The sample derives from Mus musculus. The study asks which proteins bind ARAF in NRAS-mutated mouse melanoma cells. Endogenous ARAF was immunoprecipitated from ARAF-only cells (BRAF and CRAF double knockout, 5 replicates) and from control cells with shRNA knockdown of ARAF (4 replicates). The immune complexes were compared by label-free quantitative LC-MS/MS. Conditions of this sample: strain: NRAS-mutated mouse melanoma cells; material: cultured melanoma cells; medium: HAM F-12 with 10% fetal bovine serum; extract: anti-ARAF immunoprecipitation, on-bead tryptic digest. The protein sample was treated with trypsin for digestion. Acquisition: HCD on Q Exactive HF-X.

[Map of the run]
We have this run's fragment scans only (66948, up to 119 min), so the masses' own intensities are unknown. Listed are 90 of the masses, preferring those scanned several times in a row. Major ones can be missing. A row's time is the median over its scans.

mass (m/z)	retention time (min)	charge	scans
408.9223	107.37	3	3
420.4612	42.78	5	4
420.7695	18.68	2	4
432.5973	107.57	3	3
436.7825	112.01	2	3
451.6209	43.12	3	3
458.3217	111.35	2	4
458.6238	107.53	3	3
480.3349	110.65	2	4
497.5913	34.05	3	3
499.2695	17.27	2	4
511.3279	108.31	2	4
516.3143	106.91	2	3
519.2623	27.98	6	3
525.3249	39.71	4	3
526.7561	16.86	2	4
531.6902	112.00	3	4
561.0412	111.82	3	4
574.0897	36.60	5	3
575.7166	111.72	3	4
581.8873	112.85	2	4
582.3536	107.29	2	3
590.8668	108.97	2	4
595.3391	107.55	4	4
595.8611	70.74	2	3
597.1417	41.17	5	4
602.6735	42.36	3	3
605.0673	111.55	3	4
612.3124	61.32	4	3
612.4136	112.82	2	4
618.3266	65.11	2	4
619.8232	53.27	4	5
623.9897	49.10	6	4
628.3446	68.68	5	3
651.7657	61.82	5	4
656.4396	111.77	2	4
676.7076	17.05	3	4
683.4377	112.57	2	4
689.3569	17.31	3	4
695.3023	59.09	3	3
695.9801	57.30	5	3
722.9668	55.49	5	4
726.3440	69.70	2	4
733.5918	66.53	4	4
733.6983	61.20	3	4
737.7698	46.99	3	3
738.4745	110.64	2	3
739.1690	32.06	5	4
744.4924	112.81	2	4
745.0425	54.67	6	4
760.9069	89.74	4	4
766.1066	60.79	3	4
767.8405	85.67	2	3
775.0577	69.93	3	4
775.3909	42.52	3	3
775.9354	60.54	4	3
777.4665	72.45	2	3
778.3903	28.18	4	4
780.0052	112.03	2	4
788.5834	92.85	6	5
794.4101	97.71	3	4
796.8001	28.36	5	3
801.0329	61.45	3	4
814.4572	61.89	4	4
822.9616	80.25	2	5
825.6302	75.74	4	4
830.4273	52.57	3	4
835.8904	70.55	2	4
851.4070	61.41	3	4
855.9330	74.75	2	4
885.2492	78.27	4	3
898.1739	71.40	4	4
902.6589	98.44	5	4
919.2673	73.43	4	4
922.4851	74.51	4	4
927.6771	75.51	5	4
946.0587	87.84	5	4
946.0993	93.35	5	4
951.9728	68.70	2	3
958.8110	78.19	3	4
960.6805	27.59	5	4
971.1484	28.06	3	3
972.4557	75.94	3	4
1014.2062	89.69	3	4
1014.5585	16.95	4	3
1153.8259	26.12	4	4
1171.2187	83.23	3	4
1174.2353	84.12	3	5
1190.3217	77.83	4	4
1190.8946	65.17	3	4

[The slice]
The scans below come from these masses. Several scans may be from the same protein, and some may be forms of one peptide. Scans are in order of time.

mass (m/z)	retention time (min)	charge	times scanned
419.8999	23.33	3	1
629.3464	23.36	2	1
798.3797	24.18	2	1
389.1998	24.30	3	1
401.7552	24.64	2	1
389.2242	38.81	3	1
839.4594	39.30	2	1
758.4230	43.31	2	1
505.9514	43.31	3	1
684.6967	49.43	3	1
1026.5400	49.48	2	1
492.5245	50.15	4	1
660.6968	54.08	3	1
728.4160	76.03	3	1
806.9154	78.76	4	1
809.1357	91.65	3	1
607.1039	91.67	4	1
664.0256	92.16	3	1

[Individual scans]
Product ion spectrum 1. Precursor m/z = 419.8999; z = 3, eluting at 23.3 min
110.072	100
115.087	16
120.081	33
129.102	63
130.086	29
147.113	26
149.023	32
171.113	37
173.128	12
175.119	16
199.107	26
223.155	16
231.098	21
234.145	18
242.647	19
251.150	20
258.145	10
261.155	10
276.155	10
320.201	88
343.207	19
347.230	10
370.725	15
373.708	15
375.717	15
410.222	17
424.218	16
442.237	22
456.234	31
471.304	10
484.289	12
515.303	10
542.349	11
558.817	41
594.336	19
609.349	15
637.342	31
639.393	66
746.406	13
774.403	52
Peak annotations:
y1+ +K: 147.113
y2+ +S: 234.145
y3+ +I: 347.230
y4+ +H: 484.289
y4++: 242.647
b5+: 637.342
b6+ +H: 774.403
b7++ +H: 456.234
y1-H2O+: 129.102
y1-NH3+: 130.086
a5+: 609.349
a6+: 746.406
Imm-H: 110.072
Imm-F: 120.081
Sequences that fit:
1. YRGLFHHISK 0.99
From: Malonyl-CoA decarboxylase, mitochondrial (Mlycd, Q99J39)

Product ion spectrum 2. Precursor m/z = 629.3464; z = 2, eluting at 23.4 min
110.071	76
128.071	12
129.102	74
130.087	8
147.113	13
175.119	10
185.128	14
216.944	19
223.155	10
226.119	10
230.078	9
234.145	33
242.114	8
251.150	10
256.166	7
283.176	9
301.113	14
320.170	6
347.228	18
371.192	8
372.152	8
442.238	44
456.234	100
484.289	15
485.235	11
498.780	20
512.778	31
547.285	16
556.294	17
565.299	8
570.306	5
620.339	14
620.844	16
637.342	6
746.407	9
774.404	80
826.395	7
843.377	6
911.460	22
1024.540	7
The same neutral mass as scan 1, at another charge and at about the same time. Recurring here: that scan's b5+, b6+, b7++, y1+, y2+, y3+ and y4+.
Peak annotations:
y1+ +K: 147.113
y2+ +S: 234.145
y3+ +I: 347.228
y4+ +H: 484.289
b2+ +YR: 320.170
b5+ +GLF: 637.342
b6+ +H: 774.404
b7+ +H: 911.460
b7++: 456.234
b8+ +I: 1024.540
b8++: 512.778
b9++ +S: 556.294
y1-H2O+: 129.102
y1-NH3+: 130.087
b9-H2O++: 547.285
a6+: 746.407
p-H2O++: 620.339
int HI-CO: 223.155
int HI: 251.150
Imm-H: 110.071
p-H2O++ 13C: 620.844
Sequences that fit:
1. YRGLFHHISK 0.99
From: Malonyl-CoA decarboxylase, mitochondrial (Mlycd, Q99J39)

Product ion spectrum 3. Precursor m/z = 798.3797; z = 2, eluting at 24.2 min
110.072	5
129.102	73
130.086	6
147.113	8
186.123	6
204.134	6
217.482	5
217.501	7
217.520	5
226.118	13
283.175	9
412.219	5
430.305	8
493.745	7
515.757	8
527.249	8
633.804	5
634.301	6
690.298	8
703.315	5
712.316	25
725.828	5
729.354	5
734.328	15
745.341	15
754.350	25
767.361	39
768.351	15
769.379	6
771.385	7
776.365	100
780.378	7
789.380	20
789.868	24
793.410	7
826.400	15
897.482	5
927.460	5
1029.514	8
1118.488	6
Peak annotations: none made
Sequences that fit: no peptide assigned

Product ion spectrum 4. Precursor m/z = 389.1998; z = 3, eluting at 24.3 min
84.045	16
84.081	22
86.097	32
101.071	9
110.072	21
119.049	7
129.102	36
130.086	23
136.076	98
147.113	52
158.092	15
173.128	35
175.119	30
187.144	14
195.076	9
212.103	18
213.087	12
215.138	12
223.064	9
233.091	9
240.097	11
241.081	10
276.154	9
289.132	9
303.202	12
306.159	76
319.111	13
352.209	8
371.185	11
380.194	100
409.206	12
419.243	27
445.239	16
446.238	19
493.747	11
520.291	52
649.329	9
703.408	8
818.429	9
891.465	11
Peak annotations:
y1+ +K: 147.113
y6+: 703.408
y6++: 352.209
y7+ +D: 818.429
y1-H2O+: 129.102
y1-NH3+: 130.086
b2-H2O+: 233.091
Imm-E-H2O: 84.045
Imm-K-NH3: 84.081
Imm-L/I: 86.097
Imm-Y: 136.076
Sequences that fit:
1. YSPDEARSLK 0.80
2. something else 0.20
From: a variant or close relative of Eukaryotic translation initiation factor 1A (Eif1a, Q60872), if the peptide is right

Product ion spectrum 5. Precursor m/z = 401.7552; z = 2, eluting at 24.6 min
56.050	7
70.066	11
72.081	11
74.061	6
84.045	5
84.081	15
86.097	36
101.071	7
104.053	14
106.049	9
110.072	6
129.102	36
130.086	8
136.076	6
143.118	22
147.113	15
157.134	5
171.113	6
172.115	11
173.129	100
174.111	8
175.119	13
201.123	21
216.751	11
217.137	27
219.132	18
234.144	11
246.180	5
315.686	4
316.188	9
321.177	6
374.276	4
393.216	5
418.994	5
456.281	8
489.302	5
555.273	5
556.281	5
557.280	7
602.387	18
Peak annotations:
y1+ +K: 147.113
y2+ +V: 246.180
y3+ +K: 374.276
y4+ +D: 489.302
y5+ +L: 602.387
b2+ +TV: 201.123
y1-H2O+: 129.102
y1-NH3+: 130.086
a1+: 74.061
a2+: 173.129
int VLDK: 456.281
Imm-V: 72.081
Imm-K-NH3: 84.081
Imm-L/I: 86.097
Sequences that fit:
1. TVLDKVK 0.99
From: Pyrroline-5-carboxylate reductase 1, mitochondrial (Pycr1, Q922W5)

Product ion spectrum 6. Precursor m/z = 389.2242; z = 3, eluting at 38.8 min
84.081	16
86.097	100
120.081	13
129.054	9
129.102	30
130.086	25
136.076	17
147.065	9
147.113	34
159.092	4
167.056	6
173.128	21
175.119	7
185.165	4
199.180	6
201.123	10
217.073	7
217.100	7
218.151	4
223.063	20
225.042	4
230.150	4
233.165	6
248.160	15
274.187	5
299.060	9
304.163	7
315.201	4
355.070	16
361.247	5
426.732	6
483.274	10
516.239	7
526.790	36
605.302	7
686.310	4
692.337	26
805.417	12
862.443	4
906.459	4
Peak annotations:
y1+ +K: 147.113
y2+ +T: 248.160
y3+ +I: 361.247
y7++: 426.732
y8++ +L: 483.274
y9++ +S: 526.790
b2+ +IS: 201.123
b7+: 805.417
y1-H2O+: 129.102
y1-NH3+: 130.086
y2-H2O+: 230.150
a2+: 173.128
Imm-K-NH3: 84.081
Imm-L/I: 86.097
Imm-Y: 136.076
Sequences that fit:
1. ISLYRGDITK 0.99
From: ADP-ribose glycohydrolase MACROD1 (Macrod1, Q922B1)

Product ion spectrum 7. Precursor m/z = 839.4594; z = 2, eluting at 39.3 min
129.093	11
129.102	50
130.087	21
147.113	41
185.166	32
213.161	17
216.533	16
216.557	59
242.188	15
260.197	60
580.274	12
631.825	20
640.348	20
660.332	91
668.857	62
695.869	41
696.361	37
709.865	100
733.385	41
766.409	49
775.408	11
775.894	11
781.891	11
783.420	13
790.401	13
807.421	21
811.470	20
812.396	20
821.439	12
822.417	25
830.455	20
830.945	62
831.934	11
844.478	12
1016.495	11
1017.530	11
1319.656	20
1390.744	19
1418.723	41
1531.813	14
Peak annotations:
y1+ +K: 147.113
y2+ +L: 260.197
y11++: 640.348
y12++ +G: 668.857
y13++ +E: 733.385
b2+ +LV: 213.161
b11++: 631.825
b12+ +G: 1319.656
b12++: 660.332
b13+ +V: 1418.723
b13++: 709.865
b14+ +L: 1531.813
b14++: 766.409
y1-H2O+: 129.102
y1-NH3+: 130.087
y2-H2O+: 242.188
a2+: 185.166
p-H2O++: 830.455
p-NH3++: 830.945
Sequences that fit:
1. LVEGPHVREMNGVLK 0.99
From: Malonyl-CoA decarboxylase, mitochondrial (Mlycd, Q99J39)

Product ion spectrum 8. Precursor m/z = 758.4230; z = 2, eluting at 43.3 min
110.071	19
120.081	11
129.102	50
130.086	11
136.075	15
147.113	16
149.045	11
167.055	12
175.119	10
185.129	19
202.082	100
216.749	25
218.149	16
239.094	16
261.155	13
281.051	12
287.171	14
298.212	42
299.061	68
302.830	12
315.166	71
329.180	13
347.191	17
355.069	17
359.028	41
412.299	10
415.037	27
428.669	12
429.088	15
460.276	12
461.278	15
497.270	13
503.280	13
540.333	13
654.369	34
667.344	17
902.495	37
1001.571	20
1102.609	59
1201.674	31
Peak annotations:
y1+ +K: 147.113
y2+ +N: 261.155
y4+ +EI: 503.280
y8+: 902.495
y9+ +V: 1001.571
y10+ +T: 1102.609
y11+ +V: 1201.674
b2+ +SN: 202.082
b3+ +I: 315.166
y1-H2O+: 129.102
y1-NH3+: 130.086
b5-H2O+: 497.270
a3+: 287.171
Sequences that fit:
1. SNIVTVGDVKEINK 0.99
From: Utrophin (Utrn, E9Q6R7)

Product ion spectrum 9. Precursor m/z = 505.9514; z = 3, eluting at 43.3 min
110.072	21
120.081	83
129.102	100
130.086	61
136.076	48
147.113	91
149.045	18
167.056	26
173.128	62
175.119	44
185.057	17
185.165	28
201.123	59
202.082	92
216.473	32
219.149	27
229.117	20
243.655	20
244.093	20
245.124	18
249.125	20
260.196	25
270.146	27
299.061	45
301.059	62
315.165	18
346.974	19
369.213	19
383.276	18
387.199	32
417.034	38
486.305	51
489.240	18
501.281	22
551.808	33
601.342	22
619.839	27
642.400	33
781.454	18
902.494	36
Same neutral mass as scan 8, at another charge and at about the same time. Shared peaks include that scan's b2+, b3+, y1+ and y8+.
Peak annotations:
y1+ +K: 147.113
y8+: 902.494
y9++ +V: 501.281
y10++ +T: 551.808
y11++ +V: 601.342
b2+ +SN: 202.082
b3+ +I: 315.165
y1-H2O+: 129.102
y1-NH3+: 130.086
b2-NH3+: 185.057
b12-NH3++: 619.839
Sequences that fit:
1. SNIVTVGDVKEINK 0.90
From: Utrophin (Utrn, E9Q6R7)

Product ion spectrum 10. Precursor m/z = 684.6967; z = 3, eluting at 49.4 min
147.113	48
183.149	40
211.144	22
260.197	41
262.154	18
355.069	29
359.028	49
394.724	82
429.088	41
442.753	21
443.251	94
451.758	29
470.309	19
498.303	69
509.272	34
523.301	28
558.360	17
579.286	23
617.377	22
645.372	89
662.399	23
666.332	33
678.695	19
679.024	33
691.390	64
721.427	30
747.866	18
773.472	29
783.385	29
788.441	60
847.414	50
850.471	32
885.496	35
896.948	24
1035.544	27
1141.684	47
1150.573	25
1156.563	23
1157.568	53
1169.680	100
Peak annotations:
y1+ +K: 147.113
y2+ +I: 260.197
y5+ +AQV: 558.360
y6+ +Y: 721.427
y7+ +E: 850.471
y9+ +GQ: 1035.544
y10+ +D: 1150.573
b4+: 498.303
b5+ +F: 645.372
b6+ +K: 773.472
b7++ +E: 451.758
b8++ +D: 509.272
b11++ +GQE: 666.332
b12++ +Y: 747.866
b13++ +A: 783.385
b14++ +Q: 847.414
b15++ +V: 896.948
b7-H2O++: 442.753
a4+: 470.309
a5+: 617.377
p-H2O+++: 678.695
p-NH3+++: 679.024
Sequences that fit:
1. RELVFKEDGQEYAQVIK 0.99
From: Eukaryotic translation initiation factor 1A (Eif1a, Q60872) (or a close relative)
Probable second peptide in the scan: AAVGPARLPPPAAPPPAPPPGR/3 at m/z 685.39, with y5+ 523.301, y7+ 691.390, y8+ 788.441, y9+ 885.496, b13+ 1169.680

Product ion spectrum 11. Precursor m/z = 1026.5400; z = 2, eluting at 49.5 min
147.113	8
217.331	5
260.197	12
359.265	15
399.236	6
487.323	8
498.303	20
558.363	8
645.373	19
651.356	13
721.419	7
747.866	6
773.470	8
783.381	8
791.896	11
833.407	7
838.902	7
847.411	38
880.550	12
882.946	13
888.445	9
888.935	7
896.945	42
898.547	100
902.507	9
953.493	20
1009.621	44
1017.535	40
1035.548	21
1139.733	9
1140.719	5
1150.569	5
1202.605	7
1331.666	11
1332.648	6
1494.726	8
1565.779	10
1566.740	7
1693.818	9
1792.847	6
The same neutral mass as scan 10, in a different charge state and at about the same time. The peaks in common include scan 10's b14++, b15++, y1+, y2+, y5+, y6+, y9+ and y10+.
Peak annotations:
y1+ +K: 147.113
y2+ +I: 260.197
y3+ +V: 359.265
y4+ +Q: 487.323
y5+ +A: 558.363
y6+ +Y: 721.419
y9+ +GQE: 1035.548
y10+ +D: 1150.569
b3+ +REL: 399.236
b4+ +V: 498.303
b5+ +F: 645.373
b6+ +K: 773.470
b7+ +E: 902.507
b8+ +D: 1017.535
b10+ +GQ: 1202.605
b11+ +E: 1331.666
b12+ +Y: 1494.726
b12++: 747.866
b13+ +A: 1565.779
b13++: 783.381
b14+ +Q: 1693.818
b14++: 847.411
b15++ +V: 896.945
b16++ +I: 953.493
b14-NH3++: 838.902
b15-NH3++: 888.445
Sequences that fit:
1. RELVFKEDGQEYAQVIK 0.99
From: Eukaryotic translation initiation factor 1A (Eif1a, Q60872) (or a close relative)

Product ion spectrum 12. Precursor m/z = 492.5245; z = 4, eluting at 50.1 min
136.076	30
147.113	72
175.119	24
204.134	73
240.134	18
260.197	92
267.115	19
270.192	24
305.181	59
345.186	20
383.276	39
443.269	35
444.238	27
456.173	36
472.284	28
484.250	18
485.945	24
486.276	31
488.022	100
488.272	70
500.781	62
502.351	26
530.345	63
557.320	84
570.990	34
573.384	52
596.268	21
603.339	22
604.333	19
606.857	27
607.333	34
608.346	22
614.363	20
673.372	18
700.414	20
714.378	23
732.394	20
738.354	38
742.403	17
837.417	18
Peak annotations:
y1+ +R: 175.119
y7++: 444.238
y8++ +L: 500.781
y9++ +L: 557.320
y10++ +V: 606.857
y13++ +EAA: 742.403
y15+++ +AR: 570.990
y2-H2O+: 270.192
b5-NH3+: 596.268
b7-NH3+: 738.354
b8-NH3+: 837.417
p-H2O++++: 488.022
p-NH3++++: 488.272
Sequences that fit:
1. QQAREAAVLLQAEDRLR 0.90
From: Malonyl-CoA decarboxylase, mitochondrial (Mlycd, Q99J39)

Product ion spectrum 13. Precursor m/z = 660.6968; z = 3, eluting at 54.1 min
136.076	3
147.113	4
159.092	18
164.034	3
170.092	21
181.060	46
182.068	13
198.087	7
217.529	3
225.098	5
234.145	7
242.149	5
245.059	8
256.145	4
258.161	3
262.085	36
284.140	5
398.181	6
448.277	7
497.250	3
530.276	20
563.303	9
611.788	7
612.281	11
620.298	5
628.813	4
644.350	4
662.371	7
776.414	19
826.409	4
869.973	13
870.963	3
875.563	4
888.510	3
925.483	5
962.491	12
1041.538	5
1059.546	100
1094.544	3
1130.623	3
Peak annotations:
y1+ +K: 147.113
y7+: 888.510
y9+ +EL: 1130.623
y15++: 869.973
b2+ +IQ: 242.149
y16-NH3++: 925.483
Sequences that fit:
1. IQAEISAHELTLEELRK 0.90
From: Utrophin (Utrn, E9Q6R7)
Probable second peptide in the scan: NM(+15.99)PWNVDTLSK/2 at m/z 660.82, with y2+ 234.145, b2+ 262.085, y4+ 448.277, y5+ 563.303, y6+ 662.371, y7+ 776.414, y8+ 962.491, y9+ 1059.546

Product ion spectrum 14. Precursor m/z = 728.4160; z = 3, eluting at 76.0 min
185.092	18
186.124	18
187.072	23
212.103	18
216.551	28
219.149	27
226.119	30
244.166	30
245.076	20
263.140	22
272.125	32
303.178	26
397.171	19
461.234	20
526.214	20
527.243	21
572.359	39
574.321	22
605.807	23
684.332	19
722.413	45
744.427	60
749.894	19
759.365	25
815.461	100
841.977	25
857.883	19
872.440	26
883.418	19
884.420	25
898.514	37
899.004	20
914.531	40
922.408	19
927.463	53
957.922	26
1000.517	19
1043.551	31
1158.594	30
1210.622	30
Peak annotations:
y3++ +VPR: 186.124
y9++: 572.359
b3+ +EAA: 272.125
y14-NH3++: 841.977
y15-NH3++: 898.514
p-H2O+++: 722.413
Sequences that fit:
1. EAAVLLQAEDRLRYALVPR 0.60
2. something else 0.40
From: Malonyl-CoA decarboxylase, mitochondrial (Mlycd, Q99J39), if the peptide is right
Probable second peptide in the scan: EGLDEVAGIINEAK/2 at m/z 729.38, with b2+ 187.072, y4+ 461.234, y5+ 574.321, y7+ 744.427, y8+ 815.461, y9+ 914.531, y11+ 1158.594

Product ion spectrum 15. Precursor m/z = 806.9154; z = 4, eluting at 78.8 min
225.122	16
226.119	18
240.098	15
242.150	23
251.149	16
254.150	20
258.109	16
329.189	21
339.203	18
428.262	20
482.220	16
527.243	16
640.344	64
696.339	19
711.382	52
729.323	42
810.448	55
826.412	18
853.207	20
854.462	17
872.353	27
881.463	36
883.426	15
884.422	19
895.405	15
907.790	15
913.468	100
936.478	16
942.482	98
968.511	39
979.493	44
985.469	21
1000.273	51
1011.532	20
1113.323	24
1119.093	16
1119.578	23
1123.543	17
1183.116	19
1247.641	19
Peak annotations:
y14++: 854.462
y16++ +WK: 1011.532
y18++ +TN: 1119.093
y19++ +Q: 1183.116
y20++ +E: 1247.641
y22+++ +PF: 913.468
y23+++ +S: 942.482
b19++: 1123.543
b3-H2O+: 254.150
Sequences that fit:
1. ASLQSPFEQTNWKELSRNEIIQSYLSR 0.90
From: Mediator of RNA polymerase II transcription subunit 26 (Med26, Q7TN02)

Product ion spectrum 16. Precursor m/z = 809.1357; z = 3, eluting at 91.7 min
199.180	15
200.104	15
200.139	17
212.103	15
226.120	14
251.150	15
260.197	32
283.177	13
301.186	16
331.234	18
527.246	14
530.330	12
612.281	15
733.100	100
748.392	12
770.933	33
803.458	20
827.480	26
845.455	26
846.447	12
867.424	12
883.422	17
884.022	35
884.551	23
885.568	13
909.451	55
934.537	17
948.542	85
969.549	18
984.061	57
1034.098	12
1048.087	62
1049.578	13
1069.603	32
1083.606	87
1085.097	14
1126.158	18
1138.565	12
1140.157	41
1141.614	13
Peak annotations:
y2+ +LK: 260.197
y3+ +A: 331.234
y5+ +AQ: 530.330
y20+++: 733.100
b14++: 770.933
b15++ +L: 827.480
b16++ +L: 884.022
b17++ +E: 948.542
b18++ +A: 984.061
b19++ +Q: 1048.087
b20++ +A: 1083.606
b21++ +L: 1140.157
p-NH3+++: 803.458
int AQ: 200.104
Sequences that fit:
1. LDGGVRFLVQLRADLLEAQALK 0.90
From: Malonyl-CoA decarboxylase, mitochondrial (Mlycd, Q99J39)

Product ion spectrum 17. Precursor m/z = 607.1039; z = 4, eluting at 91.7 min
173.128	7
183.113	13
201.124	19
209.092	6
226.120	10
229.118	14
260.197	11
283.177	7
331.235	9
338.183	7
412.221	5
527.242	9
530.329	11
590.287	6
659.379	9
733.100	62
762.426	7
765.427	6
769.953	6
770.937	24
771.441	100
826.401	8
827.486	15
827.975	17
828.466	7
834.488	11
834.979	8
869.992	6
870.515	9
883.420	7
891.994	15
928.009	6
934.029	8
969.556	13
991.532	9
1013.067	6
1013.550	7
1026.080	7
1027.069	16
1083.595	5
Same neutral mass as scan 16, at another charge and at about the same time. The peaks in common include that scan's b14++, b15++, b20++, y2+, y3+, y5+ and y20+++.
Peak annotations:
y2+ +LK: 260.197
y3+ +A: 331.235
y5+ +AQ: 530.329
y6+ +E: 659.379
y20+++: 733.100
y21+++ +D: 771.441
b2+ +LD: 229.118
b14++: 770.937
b15++ +L: 827.486
b20++: 1083.595
b14-NH3++: 762.426
a2+: 201.124
Sequences that fit:
1. LDGGVRFLVQLRADLLEAQALK 0.90
From: Malonyl-CoA decarboxylase, mitochondrial (Mlycd, Q99J39)

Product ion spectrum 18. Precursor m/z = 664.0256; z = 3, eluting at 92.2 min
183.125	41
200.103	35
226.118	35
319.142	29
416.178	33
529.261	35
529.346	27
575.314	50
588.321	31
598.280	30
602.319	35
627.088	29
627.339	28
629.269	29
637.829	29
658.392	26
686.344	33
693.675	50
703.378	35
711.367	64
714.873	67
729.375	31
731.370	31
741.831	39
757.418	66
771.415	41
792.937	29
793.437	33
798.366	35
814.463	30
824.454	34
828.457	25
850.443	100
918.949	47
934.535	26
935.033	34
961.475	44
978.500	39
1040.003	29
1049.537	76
Peak annotations:
y5+: 575.314
y6+ +Q: 703.378
y7+ +F: 850.443
y8+ +Q: 978.500
y9+ +A: 1049.537
b4+: 416.178
b5+ +I: 529.261
b7+ +LS: 729.375
y6-NH3+: 686.344
y8-NH3+: 961.475
b7-H2O+: 711.367
b8-H2O+: 824.454
Sequences that fit:
1. ASEQILSLVAQFQNNSKL 0.90
From: Malonyl-CoA decarboxylase, mitochondrial (Mlycd, Q99J39)

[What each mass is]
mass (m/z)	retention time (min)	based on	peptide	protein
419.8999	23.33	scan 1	YRGLFHHISK	Mlycd
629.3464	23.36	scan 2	YRGLFHHISK	Mlycd
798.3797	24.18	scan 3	unknown	-
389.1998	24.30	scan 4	YSPDEARSLK (uncertain)	a variant or close relative of Eif1a, if the peptide is right
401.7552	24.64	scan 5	TVLDKVK	Pycr1
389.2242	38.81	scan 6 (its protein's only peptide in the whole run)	ISLYRGDITK	Macrod1 (rests on one peptide)
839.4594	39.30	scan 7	LVEGPHVREMNGVLK	Mlycd
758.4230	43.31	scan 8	SNIVTVGDVKEINK	Utrn
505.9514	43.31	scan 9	SNIVTVGDVKEINK	Utrn
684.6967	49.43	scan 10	RELVFKEDGQEYAQVIK	Eif1a (or a close relative)
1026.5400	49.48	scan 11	RELVFKEDGQEYAQVIK	Eif1a (or a close relative)
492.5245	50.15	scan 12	QQAREAAVLLQAEDRLR	Mlycd
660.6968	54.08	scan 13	IQAEISAHELTLEELRK	Utrn
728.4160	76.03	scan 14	EAAVLLQAEDRLRYALVPR (uncertain)	Mlycd, if the peptide is right
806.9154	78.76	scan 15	ASLQSPFEQTNWKELSRNEIIQSYLSR	Med26
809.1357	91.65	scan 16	LDGGVRFLVQLRADLLEAQALK	Mlycd
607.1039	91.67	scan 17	LDGGVRFLVQLRADLLEAQALK	Mlycd
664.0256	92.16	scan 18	ASEQILSLVAQFQNNSKL	Mlycd

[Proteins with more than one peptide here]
- Scans 1, 2, 7, 12, 16, 17 and 18: 5 peptides of Malonyl-CoA decarboxylase, mitochondrial (Mlycd, Q99J39). These scans cover residues 113-129, 136-182 and 475-492 of its 492 residues. Scan 14 may belong here too.
- Scans 8, 9 and 13: 2 peptides of Utrophin (Utrn, E9Q6R7). These scans cover residues 1380-1396 and 2249-2262 of its 3430 residues.